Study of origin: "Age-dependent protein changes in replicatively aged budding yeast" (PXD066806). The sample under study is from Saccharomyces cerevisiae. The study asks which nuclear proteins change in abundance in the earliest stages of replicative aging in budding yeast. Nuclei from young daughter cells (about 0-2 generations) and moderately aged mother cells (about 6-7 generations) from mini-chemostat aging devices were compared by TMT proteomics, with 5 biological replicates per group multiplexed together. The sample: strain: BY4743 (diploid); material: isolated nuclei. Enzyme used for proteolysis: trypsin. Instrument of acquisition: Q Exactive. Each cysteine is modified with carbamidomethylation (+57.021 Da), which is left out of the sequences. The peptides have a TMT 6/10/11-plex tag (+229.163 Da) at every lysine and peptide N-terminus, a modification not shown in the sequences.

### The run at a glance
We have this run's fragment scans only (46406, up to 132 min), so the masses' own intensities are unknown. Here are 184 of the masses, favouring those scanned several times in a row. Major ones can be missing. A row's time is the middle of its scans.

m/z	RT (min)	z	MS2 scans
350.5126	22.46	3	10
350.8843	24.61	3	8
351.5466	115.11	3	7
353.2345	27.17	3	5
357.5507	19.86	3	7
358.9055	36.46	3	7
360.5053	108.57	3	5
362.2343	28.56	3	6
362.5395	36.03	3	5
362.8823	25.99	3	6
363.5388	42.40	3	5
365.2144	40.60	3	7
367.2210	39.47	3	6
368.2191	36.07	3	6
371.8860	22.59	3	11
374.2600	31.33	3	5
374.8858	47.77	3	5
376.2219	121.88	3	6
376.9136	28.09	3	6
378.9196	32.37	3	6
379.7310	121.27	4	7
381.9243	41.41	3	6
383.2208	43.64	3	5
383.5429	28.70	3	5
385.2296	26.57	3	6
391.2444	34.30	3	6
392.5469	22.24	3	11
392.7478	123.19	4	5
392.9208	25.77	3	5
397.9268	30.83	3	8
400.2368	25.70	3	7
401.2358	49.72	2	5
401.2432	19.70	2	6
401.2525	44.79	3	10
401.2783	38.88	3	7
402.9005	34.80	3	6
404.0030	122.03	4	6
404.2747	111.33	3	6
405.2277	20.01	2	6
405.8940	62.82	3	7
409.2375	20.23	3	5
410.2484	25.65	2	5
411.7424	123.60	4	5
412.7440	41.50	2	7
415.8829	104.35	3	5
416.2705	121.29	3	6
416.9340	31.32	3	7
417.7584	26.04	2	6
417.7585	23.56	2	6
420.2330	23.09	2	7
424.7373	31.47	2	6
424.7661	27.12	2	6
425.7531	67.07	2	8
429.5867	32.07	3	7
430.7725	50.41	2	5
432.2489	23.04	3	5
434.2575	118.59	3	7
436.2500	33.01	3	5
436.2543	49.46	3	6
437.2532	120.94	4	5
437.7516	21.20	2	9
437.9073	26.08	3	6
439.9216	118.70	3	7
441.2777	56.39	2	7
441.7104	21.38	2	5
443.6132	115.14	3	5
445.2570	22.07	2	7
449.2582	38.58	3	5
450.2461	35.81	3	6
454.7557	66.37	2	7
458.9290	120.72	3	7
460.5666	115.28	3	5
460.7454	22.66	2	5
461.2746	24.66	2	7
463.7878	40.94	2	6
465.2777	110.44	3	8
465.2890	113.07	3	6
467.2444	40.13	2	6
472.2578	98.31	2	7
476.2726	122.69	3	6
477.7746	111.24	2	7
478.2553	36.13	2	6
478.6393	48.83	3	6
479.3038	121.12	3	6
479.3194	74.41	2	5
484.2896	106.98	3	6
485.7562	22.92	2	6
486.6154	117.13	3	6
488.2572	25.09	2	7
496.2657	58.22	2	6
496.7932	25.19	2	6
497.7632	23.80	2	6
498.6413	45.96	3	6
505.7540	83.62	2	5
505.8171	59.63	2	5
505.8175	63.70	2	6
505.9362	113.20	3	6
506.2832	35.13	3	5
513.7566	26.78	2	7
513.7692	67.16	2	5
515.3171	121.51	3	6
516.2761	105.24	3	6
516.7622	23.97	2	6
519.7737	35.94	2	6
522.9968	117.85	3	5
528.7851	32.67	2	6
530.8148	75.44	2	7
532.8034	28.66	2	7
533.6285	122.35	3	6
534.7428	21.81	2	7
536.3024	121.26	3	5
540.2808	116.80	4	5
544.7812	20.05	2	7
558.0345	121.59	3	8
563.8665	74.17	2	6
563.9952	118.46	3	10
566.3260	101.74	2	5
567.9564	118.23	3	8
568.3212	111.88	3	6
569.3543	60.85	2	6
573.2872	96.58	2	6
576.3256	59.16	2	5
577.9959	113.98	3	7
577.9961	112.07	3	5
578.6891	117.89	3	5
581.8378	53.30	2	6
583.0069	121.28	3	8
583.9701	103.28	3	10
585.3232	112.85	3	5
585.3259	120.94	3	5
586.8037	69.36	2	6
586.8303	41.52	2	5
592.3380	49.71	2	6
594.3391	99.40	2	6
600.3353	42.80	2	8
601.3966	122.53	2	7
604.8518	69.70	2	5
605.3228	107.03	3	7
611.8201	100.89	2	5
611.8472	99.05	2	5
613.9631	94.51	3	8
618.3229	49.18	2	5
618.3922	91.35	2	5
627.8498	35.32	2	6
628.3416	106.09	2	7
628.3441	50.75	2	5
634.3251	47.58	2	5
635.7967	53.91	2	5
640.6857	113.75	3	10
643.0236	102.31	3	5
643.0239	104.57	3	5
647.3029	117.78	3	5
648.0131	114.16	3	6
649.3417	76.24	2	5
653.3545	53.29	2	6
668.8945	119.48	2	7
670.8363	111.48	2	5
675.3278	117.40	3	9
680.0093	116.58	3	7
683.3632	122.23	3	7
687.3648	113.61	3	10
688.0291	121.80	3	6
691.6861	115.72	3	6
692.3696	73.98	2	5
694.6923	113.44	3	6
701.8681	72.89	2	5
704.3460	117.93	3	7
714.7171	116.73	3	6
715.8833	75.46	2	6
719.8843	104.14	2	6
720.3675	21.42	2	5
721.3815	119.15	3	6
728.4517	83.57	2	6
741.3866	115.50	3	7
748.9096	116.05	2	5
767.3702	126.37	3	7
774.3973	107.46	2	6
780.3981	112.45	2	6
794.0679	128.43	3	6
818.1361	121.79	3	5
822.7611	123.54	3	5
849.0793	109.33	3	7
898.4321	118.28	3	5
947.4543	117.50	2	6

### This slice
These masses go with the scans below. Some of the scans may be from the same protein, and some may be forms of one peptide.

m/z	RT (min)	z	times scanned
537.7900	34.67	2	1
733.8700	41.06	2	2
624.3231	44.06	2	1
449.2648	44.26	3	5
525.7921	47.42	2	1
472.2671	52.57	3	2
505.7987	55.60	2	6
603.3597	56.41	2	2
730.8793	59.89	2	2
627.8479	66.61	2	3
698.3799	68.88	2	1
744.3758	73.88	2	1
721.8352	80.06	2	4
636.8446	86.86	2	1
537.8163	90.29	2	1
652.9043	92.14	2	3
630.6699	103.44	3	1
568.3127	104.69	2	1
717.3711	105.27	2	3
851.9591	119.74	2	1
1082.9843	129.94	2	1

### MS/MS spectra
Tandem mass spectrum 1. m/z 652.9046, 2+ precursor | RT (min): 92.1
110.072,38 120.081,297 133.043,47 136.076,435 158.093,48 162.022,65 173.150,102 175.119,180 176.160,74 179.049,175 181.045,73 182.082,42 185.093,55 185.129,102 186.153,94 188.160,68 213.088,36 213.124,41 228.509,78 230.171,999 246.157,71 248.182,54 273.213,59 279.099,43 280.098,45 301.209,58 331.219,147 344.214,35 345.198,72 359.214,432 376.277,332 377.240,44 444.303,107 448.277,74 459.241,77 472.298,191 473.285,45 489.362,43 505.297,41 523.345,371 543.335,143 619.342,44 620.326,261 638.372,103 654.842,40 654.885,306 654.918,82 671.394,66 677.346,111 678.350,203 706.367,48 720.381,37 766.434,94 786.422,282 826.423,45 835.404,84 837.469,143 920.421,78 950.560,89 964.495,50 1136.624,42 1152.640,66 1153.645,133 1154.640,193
Assignments: none
Peptide: not identified

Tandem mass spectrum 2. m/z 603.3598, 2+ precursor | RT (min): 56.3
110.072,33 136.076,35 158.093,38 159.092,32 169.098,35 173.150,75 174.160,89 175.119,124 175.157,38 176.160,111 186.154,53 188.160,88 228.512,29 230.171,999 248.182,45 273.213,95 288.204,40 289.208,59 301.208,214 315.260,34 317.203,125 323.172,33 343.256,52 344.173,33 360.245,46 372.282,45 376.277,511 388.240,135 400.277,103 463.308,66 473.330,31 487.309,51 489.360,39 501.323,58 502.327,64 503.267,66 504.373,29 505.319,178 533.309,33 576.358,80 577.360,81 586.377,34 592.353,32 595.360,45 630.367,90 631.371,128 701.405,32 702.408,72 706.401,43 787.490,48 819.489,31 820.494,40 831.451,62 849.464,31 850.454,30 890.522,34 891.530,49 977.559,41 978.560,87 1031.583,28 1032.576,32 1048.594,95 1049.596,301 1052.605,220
Assignments: [(376.277, "y(1) +K"), (505.319, "y(2) +E"), (576.358, "y(3) +A"), (317.203, "b(1) +S"), (388.240, "b(2) +A"), (501.323, "b(3) +L"), (630.367, "b(4) +E"), (701.405, "b(5) +A"), (487.309, "y(2)-H2O"), (289.208, "a(1)"), (360.245, "a(2)"), (473.330, "a(3)"), (230.171, "whole tag")]
Peptide: SALEAEK - favoured, 75%
Source protein: Glycerol-3-phosphate dehydrogenase [NAD(+)] 2, mitochondrial (GPD2, P41911), if the peptide is right

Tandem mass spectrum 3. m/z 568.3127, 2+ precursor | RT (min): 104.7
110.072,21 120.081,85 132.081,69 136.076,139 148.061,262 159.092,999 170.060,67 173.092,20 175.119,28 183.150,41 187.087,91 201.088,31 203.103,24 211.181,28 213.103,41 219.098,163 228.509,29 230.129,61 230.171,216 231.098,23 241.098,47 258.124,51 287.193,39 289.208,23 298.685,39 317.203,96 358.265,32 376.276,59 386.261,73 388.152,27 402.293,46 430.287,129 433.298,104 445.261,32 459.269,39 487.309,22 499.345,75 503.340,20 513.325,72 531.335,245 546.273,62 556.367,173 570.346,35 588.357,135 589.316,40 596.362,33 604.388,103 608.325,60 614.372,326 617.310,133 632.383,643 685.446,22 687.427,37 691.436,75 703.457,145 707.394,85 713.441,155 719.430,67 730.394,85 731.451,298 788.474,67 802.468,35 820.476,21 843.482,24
Assignments: [(148.061, "y(1) +E"), (219.098, "y(2) +A"), (317.203, "b(1) +S"), (430.287, "b(2) +L"), (531.335, "b(3) +T"), (632.383, "b(4) +T"), (731.451, "b(5) +V"), (201.088, "y(2)-H2O"), (513.325, "b(3)-H2O"), (614.372, "b(4)-H2O"), (713.441, "b(5)-H2O"), (289.208, "a(1)"), (402.293, "a(2)"), (503.340, "a(3)"), (604.388, "a(4)"), (703.457, "a(5)"), (203.103, "int TT"), (230.129, "int WA-CO"), (258.124, "int WA"), (159.092, "Imm-W"), (230.171, "whole tag")]
Peptide: SLTTVWAE - secure, 99%
Source protein: Large ribosomal subunit protein uL3 (RPL3, P14126)

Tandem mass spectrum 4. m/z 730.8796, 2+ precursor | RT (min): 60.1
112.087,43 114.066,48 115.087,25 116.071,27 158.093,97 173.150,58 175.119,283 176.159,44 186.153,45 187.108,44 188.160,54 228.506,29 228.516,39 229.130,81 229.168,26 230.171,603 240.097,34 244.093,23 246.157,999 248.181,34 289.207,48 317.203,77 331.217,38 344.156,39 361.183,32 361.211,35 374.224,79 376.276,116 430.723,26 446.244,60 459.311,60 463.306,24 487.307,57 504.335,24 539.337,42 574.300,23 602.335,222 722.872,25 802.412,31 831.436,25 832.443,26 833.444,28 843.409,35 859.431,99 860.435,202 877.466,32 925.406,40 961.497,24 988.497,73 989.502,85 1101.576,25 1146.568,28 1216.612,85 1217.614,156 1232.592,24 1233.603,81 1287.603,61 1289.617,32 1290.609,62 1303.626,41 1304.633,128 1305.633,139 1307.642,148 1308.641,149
Assignments: [(175.119, "y(1) +R"), (246.157, "y(2) +A"), (361.183, "y(3) +D"), (317.203, "b(1) +S"), (374.224, "b(2) +G"), (487.307, "b(3) +L"), (602.335, "b(4) +D"), (859.431, "b(6) +QE"), (158.093, "y(1)-NH3"), (229.130, "y(2)-NH3"), (344.156, "y(3)-NH3"), (289.207, "a(1)"), (459.311, "a(3)"), (831.436, "a(6)"), (112.087, "Imm-R-NH3"), (230.171, "whole tag"), (832.443, "a(6) M+1")]
Peptide: SGLDQEQLDAR - secure, 99%
Source protein: Heme A synthase COX15 (COX15, P40086)

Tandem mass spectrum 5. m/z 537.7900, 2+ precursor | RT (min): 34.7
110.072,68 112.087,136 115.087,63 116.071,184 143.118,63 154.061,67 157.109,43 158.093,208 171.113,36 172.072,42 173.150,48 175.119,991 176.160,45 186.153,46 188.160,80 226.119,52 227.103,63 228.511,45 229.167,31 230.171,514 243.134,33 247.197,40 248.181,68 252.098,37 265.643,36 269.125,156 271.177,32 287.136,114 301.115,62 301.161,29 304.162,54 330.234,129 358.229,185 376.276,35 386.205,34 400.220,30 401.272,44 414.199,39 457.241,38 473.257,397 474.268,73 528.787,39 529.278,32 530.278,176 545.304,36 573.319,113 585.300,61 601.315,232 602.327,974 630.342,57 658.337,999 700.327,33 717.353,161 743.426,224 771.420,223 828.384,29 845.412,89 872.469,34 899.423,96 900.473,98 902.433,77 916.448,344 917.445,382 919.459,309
Assignments: [(175.119, "y(1) +R"), (304.162, "y(2) +E"), (474.268, "y(4) +GI"), (545.304, "y(5) +A"), (602.327, "y(6) +G"), (717.353, "y(7) +D"), (358.229, "b(1) +Q"), (473.257, "b(2) +D"), (530.278, "b(3) +G"), (601.315, "b(4) +A"), (658.337, "b(5) +G"), (771.420, "b(6) +I"), (157.109, "y(1)-H2O"), (158.093, "y(1)-NH3"), (287.136, "y(2)-NH3"), (400.220, "y(3)-NH3"), (457.241, "y(4)-NH3"), (585.300, "y(6)-NH3"), (700.327, "y(7)-NH3"), (330.234, "a(1)"), (573.319, "a(4)"), (630.342, "a(5)"), (743.426, "a(6)"), (528.787, "p-H2O++"), (529.278, "p-NH3++"), (143.118, "int GI-CO"), (171.113, "int GI"), (243.134, "int IE"), (301.115, "int DGAG"), (112.087, "Imm-R-NH3"), (230.171, "whole tag")]
Peptide: QDGAGIER - secure, 99%
Source protein: Large ribosomal subunit protein uL3 (RPL3, P14126)

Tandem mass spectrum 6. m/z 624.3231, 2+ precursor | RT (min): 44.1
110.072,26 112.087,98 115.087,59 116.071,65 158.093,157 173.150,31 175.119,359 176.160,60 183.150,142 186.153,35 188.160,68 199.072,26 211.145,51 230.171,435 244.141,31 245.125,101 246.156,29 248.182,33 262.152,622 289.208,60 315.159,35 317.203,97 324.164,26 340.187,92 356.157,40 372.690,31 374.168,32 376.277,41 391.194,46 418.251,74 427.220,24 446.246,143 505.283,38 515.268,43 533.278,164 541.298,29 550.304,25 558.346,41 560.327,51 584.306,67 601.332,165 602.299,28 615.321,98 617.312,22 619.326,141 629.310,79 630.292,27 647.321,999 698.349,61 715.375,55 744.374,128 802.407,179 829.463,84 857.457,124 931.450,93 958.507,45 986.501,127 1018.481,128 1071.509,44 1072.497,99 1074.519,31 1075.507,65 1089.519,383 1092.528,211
Assignments: [(175.119, "y(1) +R"), (262.152, "y(2) +S"), (391.194, "y(3) +E"), (601.332, "y(5) +PI"), (715.375, "y(6) +N"), (802.407, "y(7) +S"), (931.450, "y(8) +E"), (317.203, "b(1) +S"), (446.246, "b(2) +E"), (533.278, "b(3) +S"), (647.321, "b(4) +N"), (744.374, "b(5) +P"), (857.457, "b(6) +I"), (986.501, "b(7) +E"), (158.093, "y(1)-NH3"), (244.141, "y(2)-H2O"), (245.125, "y(2)-NH3"), (374.168, "y(3)-NH3"), (584.306, "y(5)-NH3"), (698.349, "y(6)-NH3"), (515.268, "b(3)-H2O"), (629.310, "b(4)-H2O"), (630.292, "b(4)-NH3"), (289.208, "a(1)"), (418.251, "a(2)"), (505.283, "a(3)"), (619.326, "a(4)"), (829.463, "a(6)"), (958.507, "a(7)"), (615.321, "p-H2O++"), (183.150, "int PI-CO"), (211.145, "int PI"), (340.187, "int PIE"), (427.220, "int PIES"), (112.087, "Imm-R-NH3"), (230.171, "whole tag")]
Peptide: SESNPIESR - secure, 99%
Source protein: Heme A synthase COX15 (COX15, P40086)

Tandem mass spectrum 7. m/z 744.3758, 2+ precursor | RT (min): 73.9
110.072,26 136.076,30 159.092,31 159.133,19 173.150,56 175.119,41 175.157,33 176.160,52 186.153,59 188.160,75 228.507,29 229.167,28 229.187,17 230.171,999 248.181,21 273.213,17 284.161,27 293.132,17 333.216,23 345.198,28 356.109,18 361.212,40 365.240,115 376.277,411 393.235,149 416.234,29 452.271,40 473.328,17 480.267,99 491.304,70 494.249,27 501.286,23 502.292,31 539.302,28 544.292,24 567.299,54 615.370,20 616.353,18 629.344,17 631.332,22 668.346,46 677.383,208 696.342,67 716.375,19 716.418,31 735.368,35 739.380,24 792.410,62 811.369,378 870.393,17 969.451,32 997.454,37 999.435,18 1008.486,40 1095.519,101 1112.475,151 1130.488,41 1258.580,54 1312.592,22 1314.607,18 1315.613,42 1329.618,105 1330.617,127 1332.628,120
Assignments: [(376.277, "y(1) +K"), (491.304, "y(2) +D"), (677.383, "y(3) +W"), (792.410, "y(4) +D"), (1008.486, "y(6) +SE"), (1095.519, "y(7) +S"), (393.235, "b(1) +Y"), (480.267, "b(2) +S"), (567.299, "b(3) +S"), (696.342, "b(4) +E"), (811.369, "b(5) +D"), (997.454, "b(6) +W"), (1112.475, "b(7) +D"), (365.240, "a(1)"), (452.271, "a(2)"), (539.302, "a(3)"), (668.346, "a(4)"), (969.451, "a(6)"), (735.368, "p-H2O++"), (136.076, "Imm-Y"), (159.092, "Imm-W"), (230.171, "whole tag")]
Peptide: YSSEDWDK - secure, 99%
Source protein: Calcium channel YVC1 (YVC1, Q12324)

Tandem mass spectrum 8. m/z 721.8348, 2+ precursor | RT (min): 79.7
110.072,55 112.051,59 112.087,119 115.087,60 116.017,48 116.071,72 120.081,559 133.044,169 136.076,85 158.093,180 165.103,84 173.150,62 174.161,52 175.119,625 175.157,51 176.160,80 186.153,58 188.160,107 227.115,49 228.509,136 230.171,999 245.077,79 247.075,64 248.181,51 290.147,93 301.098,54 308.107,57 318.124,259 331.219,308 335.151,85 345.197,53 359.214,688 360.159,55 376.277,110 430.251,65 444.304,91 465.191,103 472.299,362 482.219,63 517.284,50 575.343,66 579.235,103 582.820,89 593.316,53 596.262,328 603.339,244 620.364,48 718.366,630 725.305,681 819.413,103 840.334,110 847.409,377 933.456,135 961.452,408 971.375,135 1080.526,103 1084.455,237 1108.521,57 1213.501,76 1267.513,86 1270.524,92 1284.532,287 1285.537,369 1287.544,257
Assignments: [(175.119, "y(1) +R"), (335.151, "y(2) +C"), (482.219, "y(3) +F"), (596.262, "y(4) +N"), (725.305, "y(5) +E"), (840.334, "y(6) +D"), (971.375, "y(7) +M"), (1084.455, "y(8) +L"), (359.214, "b(1) +E"), (472.299, "b(2) +L"), (603.339, "b(3) +M"), (718.366, "b(4) +D"), (847.409, "b(5) +E"), (961.452, "b(6) +N"), (1108.521, "b(7) +F"), (158.093, "y(1)-NH3"), (318.124, "y(2)-NH3"), (465.191, "y(3)-NH3"), (579.235, "y(4)-NH3"), (331.219, "a(1)"), (444.304, "a(2)"), (575.343, "a(3)"), (819.413, "a(5)"), (933.456, "a(6)"), (1080.526, "a(7)"), (245.077, "int DE"), (247.075, "int MD"), (308.107, "int FC"), (360.159, "int LMD"), (112.087, "Imm-R-NH3"), (120.081, "Imm-F"), (133.044, "Imm-C(cam)"), (230.171, "whole tag")]
Peptide: ELMDENFCR - secure, 99%
Source protein: Heme A synthase COX15 (COX15, P40086)

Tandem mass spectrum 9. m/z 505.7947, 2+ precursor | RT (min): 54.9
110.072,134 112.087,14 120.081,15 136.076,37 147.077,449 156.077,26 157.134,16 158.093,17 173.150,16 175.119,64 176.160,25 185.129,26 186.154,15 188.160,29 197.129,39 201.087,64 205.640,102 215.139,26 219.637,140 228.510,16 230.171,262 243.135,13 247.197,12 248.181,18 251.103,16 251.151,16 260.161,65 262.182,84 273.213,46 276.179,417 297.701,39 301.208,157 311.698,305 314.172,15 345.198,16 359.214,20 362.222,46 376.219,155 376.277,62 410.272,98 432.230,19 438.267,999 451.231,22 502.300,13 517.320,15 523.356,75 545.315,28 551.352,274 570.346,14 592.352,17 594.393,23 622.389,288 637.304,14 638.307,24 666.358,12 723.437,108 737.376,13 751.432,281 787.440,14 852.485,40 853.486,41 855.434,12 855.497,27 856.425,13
Assignments: [(147.077, "y(1) +Q"), (260.161, "y(2) +I"), (301.208, "b(1) +A"), (438.267, "b(2) +H"), (551.352, "b(3) +L"), (622.389, "b(4) +A"), (311.698, "b(4)++"), (751.432, "b(5) +E"), (376.219, "b(5)++"), (243.135, "y(2)-NH3"), (273.213, "a(1)"), (410.272, "a(2)"), (523.356, "a(3)"), (594.393, "a(4)"), (723.437, "a(5)"), (157.134, "int LA-CO"), (185.129, "int LA"), (201.087, "int AE"), (251.151, "int HL"), (314.172, "int LAE"), (451.231, "int HLAE"), (110.072, "Imm-H"), (230.171, "whole tag")]
Peptide: AHLAEIQ - probable, 95%
Source protein: Large ribosomal subunit protein uL3 (RPL3, P14126)

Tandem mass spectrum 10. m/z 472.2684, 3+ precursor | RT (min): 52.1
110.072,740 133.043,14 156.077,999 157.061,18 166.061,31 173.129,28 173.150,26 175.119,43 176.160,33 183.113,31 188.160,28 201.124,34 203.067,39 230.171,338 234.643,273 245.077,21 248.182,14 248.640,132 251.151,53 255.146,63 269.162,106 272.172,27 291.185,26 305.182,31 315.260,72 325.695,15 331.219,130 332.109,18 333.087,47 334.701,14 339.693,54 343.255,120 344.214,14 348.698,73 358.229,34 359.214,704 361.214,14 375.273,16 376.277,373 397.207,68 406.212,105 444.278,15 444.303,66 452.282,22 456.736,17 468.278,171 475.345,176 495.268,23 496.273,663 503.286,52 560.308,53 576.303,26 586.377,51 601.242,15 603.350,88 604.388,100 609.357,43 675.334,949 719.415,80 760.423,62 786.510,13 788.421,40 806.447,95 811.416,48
Assignments: [(376.277, "y(1) +K"), (475.345, "y(2) +V"), (604.388, "y(3) +E"), (719.415, "y(4) +D"), (806.447, "y(5) +S"), (359.214, "b(1) +E"), (496.273, "b(2) +H"), (248.640, "b(2)++"), (609.357, "b(3) +L"), (305.182, "b(3)++"), (348.698, "b(4)++ +S"), (811.416, "b(5) +D"), (406.212, "b(5)++"), (586.377, "y(3)-H2O"), (339.693, "b(4)-H2O++"), (397.207, "b(5)-H2O++"), (331.219, "a(1)"), (468.278, "a(2)"), (173.129, "int LS-CO"), (183.113, "int LS-H2O"), (201.124, "int LS"), (203.067, "int SD"), (245.077, "int DE"), (251.151, "int HL"), (332.109, "int SDE"), (110.072, "Imm-H"), (230.171, "whole tag")]
Peptide: EHLSDEVK - secure, 99%
Source protein: Large ribosomal subunit protein uL3 (RPL3, P14126)

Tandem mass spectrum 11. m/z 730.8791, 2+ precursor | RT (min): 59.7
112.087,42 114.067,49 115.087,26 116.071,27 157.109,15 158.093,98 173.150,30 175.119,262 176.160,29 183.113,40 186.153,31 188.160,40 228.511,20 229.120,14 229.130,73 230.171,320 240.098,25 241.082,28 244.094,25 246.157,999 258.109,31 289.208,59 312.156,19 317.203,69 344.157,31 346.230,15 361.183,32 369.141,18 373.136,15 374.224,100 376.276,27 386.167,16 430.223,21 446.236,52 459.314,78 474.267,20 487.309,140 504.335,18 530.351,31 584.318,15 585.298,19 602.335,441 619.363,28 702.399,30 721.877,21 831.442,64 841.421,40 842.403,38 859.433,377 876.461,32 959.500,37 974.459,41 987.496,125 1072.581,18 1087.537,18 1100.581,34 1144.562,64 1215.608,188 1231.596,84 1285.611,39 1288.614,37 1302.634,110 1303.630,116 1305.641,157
Same precursor as scan 4 and at about the same time. Shared peaks include scan 4's b(1), b(2), b(3), b(4), b(6), y(1), y(2) and y(3).
Assignments: [(175.119, "y(1) +R"), (246.157, "y(2) +A"), (361.183, "y(3) +D"), (474.267, "y(4) +L"), (430.223, "y(7)++ +QEQ"), (974.459, "y(8) +D"), (1087.537, "y(9) +L"), (1144.562, "y(10) +G"), (317.203, "b(1) +S"), (374.224, "b(2) +G"), (487.309, "b(3) +L"), (602.335, "b(4) +D"), (859.433, "b(6) +QE"), (987.496, "b(7) +Q"), (1100.581, "b(8) +L"), (1215.608, "b(9) +D"), (157.109, "y(1)-H2O"), (158.093, "y(1)-NH3"), (229.130, "y(2)-NH3"), (344.157, "y(3)-NH3"), (585.298, "y(5)-NH3"), (841.421, "b(6)-H2O"), (842.403, "b(6)-NH3"), (289.208, "a(1)"), (346.230, "a(2)"), (459.314, "a(3)"), (831.442, "a(6)"), (959.500, "a(7)"), (1072.581, "a(8)"), (721.877, "p-H2O++"), (229.120, "int LD"), (240.098, "int QE-H2O"), (244.094, "int DQ"), (258.109, "int QE"), (373.136, "int DQE"), (386.167, "int QEQ"), (112.087, "Imm-R-NH3"), (230.171, "whole tag")]
Peptide: SGLDQEQLDAR - secure, 99%
Source protein: Heme A synthase COX15 (COX15, P40086)

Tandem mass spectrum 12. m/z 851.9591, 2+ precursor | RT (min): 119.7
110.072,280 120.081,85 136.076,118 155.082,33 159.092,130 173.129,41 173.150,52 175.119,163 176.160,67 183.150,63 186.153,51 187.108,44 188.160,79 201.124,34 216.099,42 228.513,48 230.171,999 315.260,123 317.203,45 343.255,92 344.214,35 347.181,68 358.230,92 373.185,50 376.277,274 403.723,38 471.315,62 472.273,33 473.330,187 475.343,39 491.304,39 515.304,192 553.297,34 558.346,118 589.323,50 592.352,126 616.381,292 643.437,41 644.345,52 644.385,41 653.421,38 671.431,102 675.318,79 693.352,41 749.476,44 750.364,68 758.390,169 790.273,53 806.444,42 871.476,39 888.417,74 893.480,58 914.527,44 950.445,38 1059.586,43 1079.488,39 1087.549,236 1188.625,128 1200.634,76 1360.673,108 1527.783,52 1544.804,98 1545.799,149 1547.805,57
Assignments: [(175.119, "y(1) +R"), (616.381, "y(5)"), (1059.586, "y(9)"), (1188.625, "y(10) +E"), (1360.673, "y(12) +GD"), (343.255, "b(1) +I"), (515.304, "b(3) +GD"), (644.345, "b(4) +E"), (758.390, "b(5) +N"), (871.476, "b(6) +L"), (1087.549, "b(8) +TD"), (1200.634, "b(9) +I"), (373.185, "y(3)-NH3"), (315.260, "a(1)"), (230.171, "whole tag")]
Peptide: IGDENLTDIINTR - secure, 99%
Source protein: Glycerol-3-phosphate dehydrogenase [NAD(+)] 2, mitochondrial (GPD2, P41911)
Probable second peptide in the scan: QLSLWGADNDDDVSDVTDK/3 at m/z 851.08, with y(1) 376.277, b(2) 471.315, y(2) 491.304, b(3) 558.346, y(3) 592.352, b(4) 671.431, y(5) 806.444, y(6) 893.480, b(6) 914.527

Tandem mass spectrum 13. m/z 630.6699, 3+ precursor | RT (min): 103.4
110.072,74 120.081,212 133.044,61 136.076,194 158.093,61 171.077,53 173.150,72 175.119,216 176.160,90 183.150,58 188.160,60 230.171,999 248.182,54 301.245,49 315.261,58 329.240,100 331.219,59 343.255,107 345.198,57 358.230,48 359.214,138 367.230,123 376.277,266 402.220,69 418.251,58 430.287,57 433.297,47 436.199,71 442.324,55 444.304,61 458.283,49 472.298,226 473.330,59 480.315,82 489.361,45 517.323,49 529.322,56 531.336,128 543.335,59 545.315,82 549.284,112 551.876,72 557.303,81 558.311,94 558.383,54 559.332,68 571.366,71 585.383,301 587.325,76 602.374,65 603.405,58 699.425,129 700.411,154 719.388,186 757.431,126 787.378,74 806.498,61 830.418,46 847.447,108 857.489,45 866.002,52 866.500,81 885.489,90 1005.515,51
Assignments: [(175.119, "y(1) +R"), (436.199, "y(3) +TC"), (549.284, "y(4) +I"), (719.388, "y(6) +GI"), (847.447, "y(7) +Q"), (1005.515, "y(9) +SA"), (359.214, "b(1) +E"), (472.298, "b(2) +L"), (585.383, "b(3) +L"), (700.411, "b(4) +N(deam)"), (757.431, "b(5) +G"), (885.489, "b(6) +Q"), (158.093, "y(1)-NH3"), (830.418, "y(7)-NH3"), (331.219, "a(1)"), (444.304, "a(2)"), (133.044, "Imm-C(cam)"), (230.171, "whole tag")]
Peptide: ELLN(deam)GQSAQGIITCR - probable, 95%
Source protein: Glycerol-3-phosphate dehydrogenase [NAD(+)] 2, mitochondrial (GPD2, P41911)

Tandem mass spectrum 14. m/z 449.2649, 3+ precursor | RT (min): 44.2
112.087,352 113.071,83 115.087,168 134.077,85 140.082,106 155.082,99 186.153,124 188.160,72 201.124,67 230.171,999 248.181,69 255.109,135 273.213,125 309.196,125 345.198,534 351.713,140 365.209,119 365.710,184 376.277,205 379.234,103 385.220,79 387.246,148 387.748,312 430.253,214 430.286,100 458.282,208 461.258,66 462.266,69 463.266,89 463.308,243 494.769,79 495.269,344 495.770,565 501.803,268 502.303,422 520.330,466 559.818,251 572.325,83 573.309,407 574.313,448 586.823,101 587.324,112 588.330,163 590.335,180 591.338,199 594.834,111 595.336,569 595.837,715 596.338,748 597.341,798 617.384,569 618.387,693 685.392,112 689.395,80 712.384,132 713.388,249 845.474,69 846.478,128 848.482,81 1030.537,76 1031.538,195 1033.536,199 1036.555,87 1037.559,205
Assignments: [(376.277, "y(1) +K"), (463.308, "y(2) +S"), (520.330, "y(3) +G"), (617.384, "y(4) +P"), (309.196, "y(4)++"), (387.246, "y(5)++ +R"), (345.198, "b(1) +D"), (458.282, "b(2) +L"), (573.309, "b(3) +D"), (365.209, "b(4)++ +R"), (712.384, "b(4)-NH3"), (430.286, "a(2)"), (385.220, "int LDR"), (112.087, "Imm-R-NH3"), (230.171, "whole tag")]
Peptide: DLDRPGSK - secure, 99%
Source protein: Large ribosomal subunit protein uL3 (RPL3, P14126)

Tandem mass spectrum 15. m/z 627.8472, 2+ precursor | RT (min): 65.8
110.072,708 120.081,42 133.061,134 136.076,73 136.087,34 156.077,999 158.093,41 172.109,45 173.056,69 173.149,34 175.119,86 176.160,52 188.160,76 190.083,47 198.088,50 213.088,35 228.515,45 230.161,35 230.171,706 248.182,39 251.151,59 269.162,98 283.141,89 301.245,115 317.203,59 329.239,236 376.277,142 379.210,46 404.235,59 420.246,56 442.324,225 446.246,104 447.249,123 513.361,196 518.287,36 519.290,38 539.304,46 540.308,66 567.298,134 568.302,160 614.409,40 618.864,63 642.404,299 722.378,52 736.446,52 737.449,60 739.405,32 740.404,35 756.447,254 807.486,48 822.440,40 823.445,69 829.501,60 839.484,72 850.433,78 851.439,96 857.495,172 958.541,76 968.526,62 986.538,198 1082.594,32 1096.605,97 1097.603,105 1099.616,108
Assignments: [(156.077, "y(1) +H"), (269.162, "y(2) +L"), (329.239, "b(1) +V"), (442.324, "b(2) +I"), (513.361, "b(3) +A"), (642.404, "b(4) +E"), (756.447, "b(5) +N"), (857.495, "b(6) +T"), (986.538, "b(7) +E"), (1099.616, "b(8) +L"), (251.151, "y(2)-H2O"), (839.484, "b(6)-H2O"), (968.526, "b(7)-H2O"), (1082.594, "b(8)-NH3"), (301.245, "a(1)"), (614.409, "a(4)"), (829.501, "a(6)"), (958.541, "a(7)"), (110.072, "Imm-H"), (230.171, "whole tag")]
Peptide: VIAENTELH - secure, 99%
Source protein: Glycerol-3-phosphate dehydrogenase [NAD(+)] 2, mitochondrial (GPD2, P41911)

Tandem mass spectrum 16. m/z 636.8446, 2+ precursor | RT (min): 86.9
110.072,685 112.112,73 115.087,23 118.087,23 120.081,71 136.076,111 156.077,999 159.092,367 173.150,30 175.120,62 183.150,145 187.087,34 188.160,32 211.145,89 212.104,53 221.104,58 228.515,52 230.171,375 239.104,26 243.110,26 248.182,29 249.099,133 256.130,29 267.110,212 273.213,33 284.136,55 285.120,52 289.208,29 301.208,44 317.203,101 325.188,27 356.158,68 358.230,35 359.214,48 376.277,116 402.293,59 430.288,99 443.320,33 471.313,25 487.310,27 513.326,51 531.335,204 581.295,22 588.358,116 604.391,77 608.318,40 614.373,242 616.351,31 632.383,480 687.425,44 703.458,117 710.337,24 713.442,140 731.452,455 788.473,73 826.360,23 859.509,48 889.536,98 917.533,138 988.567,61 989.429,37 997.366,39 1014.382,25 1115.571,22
Against scan 3, this peptide measures about 137.06 Da heavier. The peaks in common include that scan's b(1), b(2), b(3), b(4) and b(5). Shifted by that mass: that scan's y(1) to 285.120 (y(2) here), y(2) to 356.158 (y(3) here).
Assignments: [(156.077, "y(1) +H"), (285.120, "y(2) +E"), (356.158, "y(3) +A"), (317.203, "b(1) +S"), (430.288, "b(2) +L"), (531.335, "b(3) +T"), (632.383, "b(4) +T"), (731.452, "b(5) +V"), (917.533, "b(6) +W"), (988.567, "b(7) +A"), (267.110, "y(2)-H2O"), (513.326, "b(3)-H2O"), (614.373, "b(4)-H2O"), (713.442, "b(5)-H2O"), (289.208, "a(1)"), (402.293, "a(2)"), (604.391, "a(4)"), (703.458, "a(5)"), (889.536, "a(6)"), (110.072, "Imm-H"), (159.092, "Imm-W"), (230.171, "whole tag")]
Peptide: SLTTVWAEH - secure, 99%
Source protein: Large ribosomal subunit protein uL3 (RPL3, P14126)

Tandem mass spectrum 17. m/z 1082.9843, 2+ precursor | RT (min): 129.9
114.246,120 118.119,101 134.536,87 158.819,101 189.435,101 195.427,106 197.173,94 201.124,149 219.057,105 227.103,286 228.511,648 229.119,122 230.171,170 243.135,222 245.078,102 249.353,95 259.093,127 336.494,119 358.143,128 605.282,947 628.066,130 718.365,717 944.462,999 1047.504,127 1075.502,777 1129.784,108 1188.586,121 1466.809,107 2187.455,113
Assignments: [(605.282, "b(3) +MED"), (718.365, "b(4) +L"), (944.462, "b(6) +PE"), (1075.502, "b(7) +M"), (1188.586, "b(8) +I"), (245.078, "y(2)-H2O"), (1047.504, "a(7)"), (201.124, "int DL-CO"), (227.103, "int PE"), (229.119, "int DL"), (243.135, "int IE"), (259.093, "int EE"), (358.143, "int PEM"), (230.171, "whole tag")]
Peptide: MEDLPEMIEELDIDDE - probable, 90%
Source protein: Glycerol-3-phosphate dehydrogenase [NAD(+)] 2, mitochondrial (GPD2, P41911)

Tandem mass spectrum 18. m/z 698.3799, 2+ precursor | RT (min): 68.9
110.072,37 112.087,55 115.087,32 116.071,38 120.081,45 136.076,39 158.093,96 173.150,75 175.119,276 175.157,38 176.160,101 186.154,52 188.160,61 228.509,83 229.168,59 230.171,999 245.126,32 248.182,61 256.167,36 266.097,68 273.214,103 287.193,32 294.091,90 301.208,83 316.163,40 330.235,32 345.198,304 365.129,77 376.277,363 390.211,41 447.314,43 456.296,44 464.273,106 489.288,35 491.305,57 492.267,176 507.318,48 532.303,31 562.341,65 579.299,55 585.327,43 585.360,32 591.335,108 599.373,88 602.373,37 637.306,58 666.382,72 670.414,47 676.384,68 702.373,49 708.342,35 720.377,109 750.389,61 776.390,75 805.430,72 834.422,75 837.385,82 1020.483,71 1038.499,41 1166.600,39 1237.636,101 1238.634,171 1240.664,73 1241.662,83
Assignments: [(376.277, "y(1) +K"), (491.305, "y(2) +D"), (562.341, "y(3) +A"), (676.384, "y(4) +N"), (805.430, "y(5) +E"), (345.198, "b(1) +D"), (492.267, "b(2) +F"), (591.335, "b(3) +V"), (720.377, "b(4) +E"), (834.422, "b(5) +N"), (1020.483, "b(7) +AD"), (702.373, "b(4)-H2O"), (464.273, "a(2)"), (120.081, "Imm-F"), (230.171, "whole tag")]
Peptide: DFVENADK - secure, 99%
Source protein: Protein SSD1 (SSD1, P24276)

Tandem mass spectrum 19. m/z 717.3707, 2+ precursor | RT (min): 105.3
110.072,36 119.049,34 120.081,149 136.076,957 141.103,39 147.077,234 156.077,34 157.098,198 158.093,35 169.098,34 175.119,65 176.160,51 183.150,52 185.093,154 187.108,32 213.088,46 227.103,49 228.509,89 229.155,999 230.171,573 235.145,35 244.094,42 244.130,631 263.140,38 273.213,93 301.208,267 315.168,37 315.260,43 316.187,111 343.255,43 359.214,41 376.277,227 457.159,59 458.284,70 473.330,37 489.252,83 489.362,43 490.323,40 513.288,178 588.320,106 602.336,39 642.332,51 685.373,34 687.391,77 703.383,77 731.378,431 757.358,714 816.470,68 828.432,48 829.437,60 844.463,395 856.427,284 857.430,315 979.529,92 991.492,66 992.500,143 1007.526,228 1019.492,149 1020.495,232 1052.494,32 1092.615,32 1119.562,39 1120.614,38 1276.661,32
Assignments: [(229.155, "y(2) +PL"), (316.187, "y(3) +S"), (301.208, "b(1) +A"), (513.288, "b(3) +PD"), (642.332, "b(4) +E"), (757.358, "b(5) +D"), (856.427, "b(6) +V"), (1019.492, "b(7) +Y"), (273.213, "a(1)"), (828.432, "a(6)"), (991.492, "a(7)"), (457.159, "int PDED"), (136.076, "Imm-Y"), (230.171, "whole tag")]
Peptide: APDEDVYVSPL - secure, 99%
Source protein: Calcium channel YVC1 (YVC1, Q12324)

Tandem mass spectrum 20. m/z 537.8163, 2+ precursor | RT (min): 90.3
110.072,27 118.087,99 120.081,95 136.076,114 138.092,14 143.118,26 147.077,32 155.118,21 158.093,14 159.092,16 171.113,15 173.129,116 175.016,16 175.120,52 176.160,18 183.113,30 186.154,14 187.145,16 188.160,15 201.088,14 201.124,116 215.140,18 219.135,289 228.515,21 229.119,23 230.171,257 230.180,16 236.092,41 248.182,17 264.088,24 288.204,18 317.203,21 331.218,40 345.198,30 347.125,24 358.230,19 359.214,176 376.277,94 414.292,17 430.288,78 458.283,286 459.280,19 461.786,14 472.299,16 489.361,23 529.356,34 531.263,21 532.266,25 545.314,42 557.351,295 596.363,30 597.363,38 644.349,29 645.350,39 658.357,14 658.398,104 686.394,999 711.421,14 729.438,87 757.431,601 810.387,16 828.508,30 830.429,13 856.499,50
Assignments: [(118.087, "y(1) +V"), (219.135, "y(2) +T"), (359.214, "b(1) +E"), (458.283, "b(2) +V"), (557.351, "b(3) +V"), (686.394, "b(4) +E"), (757.431, "b(5) +A"), (856.499, "b(6) +V"), (201.124, "y(2)-H2O"), (331.218, "a(1)"), (430.288, "a(2)"), (529.356, "a(3)"), (658.398, "a(4)"), (729.438, "a(5)"), (828.508, "a(6)"), (143.118, "int AV-CO"), (171.113, "int AV"), (201.088, "int EA"), (229.119, "int VE"), (230.171, "whole tag")]
Peptide: EVVEAVTV - secure, 99%
Source protein: Large ribosomal subunit protein uL3 (RPL3, P14126)

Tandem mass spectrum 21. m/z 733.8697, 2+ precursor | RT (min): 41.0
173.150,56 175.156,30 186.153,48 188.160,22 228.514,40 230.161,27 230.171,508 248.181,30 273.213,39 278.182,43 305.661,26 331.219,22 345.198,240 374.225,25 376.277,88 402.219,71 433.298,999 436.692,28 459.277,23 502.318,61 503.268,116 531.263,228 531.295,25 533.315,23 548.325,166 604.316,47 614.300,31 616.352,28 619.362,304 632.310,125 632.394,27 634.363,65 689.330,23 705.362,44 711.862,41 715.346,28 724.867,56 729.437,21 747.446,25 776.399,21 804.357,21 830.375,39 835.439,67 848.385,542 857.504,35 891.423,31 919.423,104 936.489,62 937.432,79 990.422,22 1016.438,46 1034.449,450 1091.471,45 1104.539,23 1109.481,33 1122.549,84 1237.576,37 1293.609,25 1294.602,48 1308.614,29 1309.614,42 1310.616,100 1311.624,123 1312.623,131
Assignments: [(376.277, "y(1) +K"), (433.298, "y(2) +G"), (548.325, "y(3) +N(deam)"), (619.362, "y(4) +A"), (835.439, "y(6) +TD"), (936.489, "y(7) +T"), (1122.549, "y(9) +GE"), (345.198, "b(1) +D"), (402.219, "b(2) +G"), (531.263, "b(3) +E"), (632.310, "b(4) +T"), (848.385, "b(6) +TD"), (919.423, "b(7) +A"), (1034.449, "b(8) +N(deam)"), (1091.471, "b(9) +G"), (531.295, "y(3)-NH3"), (1104.539, "y(9)-H2O"), (614.300, "b(4)-H2O"), (715.346, "b(5)-H2O"), (830.375, "b(6)-H2O"), (1016.438, "b(8)-H2O"), (374.225, "a(2)"), (503.268, "a(3)"), (604.316, "a(4)"), (891.423, "a(7)"), (724.867, "p-H2O++"), (230.171, "whole tag")]
Peptide: DGETTDAN(deam)GK - secure, 99%
Source protein: DNA-directed RNA polymerases I, II, and III subunit RPABC2 (RPO26, P20435)

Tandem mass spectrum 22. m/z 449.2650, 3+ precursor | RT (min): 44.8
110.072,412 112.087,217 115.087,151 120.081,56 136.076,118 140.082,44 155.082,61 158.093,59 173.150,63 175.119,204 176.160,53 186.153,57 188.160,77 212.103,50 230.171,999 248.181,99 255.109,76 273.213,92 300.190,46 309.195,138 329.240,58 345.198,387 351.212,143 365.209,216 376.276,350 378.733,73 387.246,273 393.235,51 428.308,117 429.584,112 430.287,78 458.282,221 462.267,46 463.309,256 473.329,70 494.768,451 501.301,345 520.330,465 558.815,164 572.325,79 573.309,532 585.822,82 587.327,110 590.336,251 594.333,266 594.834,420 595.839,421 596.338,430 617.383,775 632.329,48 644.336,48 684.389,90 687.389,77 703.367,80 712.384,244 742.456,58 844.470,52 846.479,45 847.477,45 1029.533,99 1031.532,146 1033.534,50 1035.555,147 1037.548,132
Same precursor as scan 14. Shared peaks include that scan's b(3), b(4)++, y(1), y(2), y(3), y(4), y(4)++ and y(5)++.
Assignments: [(376.276, "y(1) +K"), (463.309, "y(2) +S"), (520.330, "y(3) +G"), (617.383, "y(4) +P"), (309.195, "y(4)++"), (387.246, "y(5)++ +R"), (501.301, "y(7)++ +LD"), (345.198, "b(1) +D"), (458.282, "b(2) +L"), (573.309, "b(3) +D"), (365.209, "b(4)++ +R"), (300.190, "y(4)-H2O++"), (378.733, "y(5)-NH3++"), (712.384, "b(4)-NH3"), (430.287, "a(2)"), (112.087, "Imm-R-NH3"), (230.171, "whole tag")]
Peptide: DLDRPGSK - secure, 99%
Source protein: Large ribosomal subunit protein uL3 (RPL3, P14126)

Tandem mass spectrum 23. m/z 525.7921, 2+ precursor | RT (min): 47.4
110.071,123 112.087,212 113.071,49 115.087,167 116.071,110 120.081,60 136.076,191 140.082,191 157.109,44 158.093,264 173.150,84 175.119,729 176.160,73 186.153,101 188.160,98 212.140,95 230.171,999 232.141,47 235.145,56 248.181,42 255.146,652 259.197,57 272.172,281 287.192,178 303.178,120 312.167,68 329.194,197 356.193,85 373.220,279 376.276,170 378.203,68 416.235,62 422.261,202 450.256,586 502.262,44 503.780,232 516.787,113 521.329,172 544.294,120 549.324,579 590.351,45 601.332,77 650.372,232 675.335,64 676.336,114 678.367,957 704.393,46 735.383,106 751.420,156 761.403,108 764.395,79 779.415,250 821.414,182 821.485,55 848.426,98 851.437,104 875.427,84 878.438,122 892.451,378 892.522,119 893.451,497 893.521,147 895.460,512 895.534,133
Assignments: [(175.119, "y(1) +R"), (272.172, "y(2) +P"), (373.220, "y(3) +T"), (502.262, "y(4) +E"), (601.332, "y(5) +V"), (764.395, "y(6) +Y"), (287.192, "b(1) +G"), (450.256, "b(2) +Y"), (549.324, "b(3) +V"), (678.367, "b(4) +E"), (779.415, "b(5) +T"), (157.109, "y(1)-H2O"), (158.093, "y(1)-NH3"), (255.146, "y(2)-NH3"), (356.193, "y(3)-NH3"), (761.403, "b(5)-H2O"), (259.197, "a(1)"), (422.261, "a(2)"), (521.329, "a(3)"), (650.372, "a(4)"), (751.420, "a(5)"), (516.787, "p-H2O++"), (112.087, "Imm-R-NH3"), (136.076, "Imm-Y"), (230.171, "whole tag")]
Peptide: GYVETPR - secure, 99%
Source protein: Large ribosomal subunit protein uL3 (RPL3, P14126)

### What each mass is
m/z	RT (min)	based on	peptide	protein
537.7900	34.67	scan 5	QDGAGIER	RPL3
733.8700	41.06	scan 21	DGETTDAN(deam)GK	RPO26
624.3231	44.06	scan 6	SESNPIESR	COX15
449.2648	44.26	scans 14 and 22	DLDRPGSK	RPL3
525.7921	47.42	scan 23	GYVETPR	RPL3
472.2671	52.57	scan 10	EHLSDEVK	RPL3
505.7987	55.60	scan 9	AHLAEIQ	RPL3
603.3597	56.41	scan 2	SALEAEK (uncertain)	GPD2, if the peptide is right
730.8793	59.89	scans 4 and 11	SGLDQEQLDAR	COX15
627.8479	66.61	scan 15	VIAENTELH	GPD2
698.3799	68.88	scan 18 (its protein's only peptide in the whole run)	DFVENADK	SSD1 (rests on one peptide)
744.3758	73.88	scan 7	YSSEDWDK	YVC1
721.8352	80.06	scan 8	ELMDENFCR	COX15
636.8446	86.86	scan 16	SLTTVWAEH	RPL3
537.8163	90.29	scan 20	EVVEAVTV	RPL3
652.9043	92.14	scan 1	unassigned	-
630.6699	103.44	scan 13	ELLN(deam)GQSAQGIITCR	GPD2
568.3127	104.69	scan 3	SLTTVWAE	RPL3
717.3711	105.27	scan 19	APDEDVYVSPL	YVC1
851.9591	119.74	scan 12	IGDENLTDIINTR	GPD2
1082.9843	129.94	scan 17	MEDLPEMIEELDIDDE	GPD2

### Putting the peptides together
- Scans 3, 5, 9, 10, 14, 16, 20, 22 and 23: 8 peptides of Large ribosomal subunit protein uL3 (RPL3, P14126). These scans cover residues 59-66, 71-78, 91-97, 101-115, 139-146 and 176-182 of its 387 residues.
- Scans 4, 6, 8 and 11: 3 peptides of Heme A synthase COX15 (COX15, P40086). These scans cover residues 71-79, 221-231 and 337-345 of its 486 residues.
- Scans 7 and 19: 2 peptides of Calcium channel YVC1 (YVC1, Q12324). These scans cover residues 328-335 and 487-497 of its 675 residues.
- Scans 12, 13, 15 and 17: 4 peptides of Glycerol-3-phosphate dehydrogenase [NAD(+)] 2, mitochondrial (GPD2, P41911). These scans cover residues 101-109, 126-138, 380-394 and 425-440 of its 440 residues. Scan 2 may belong here too.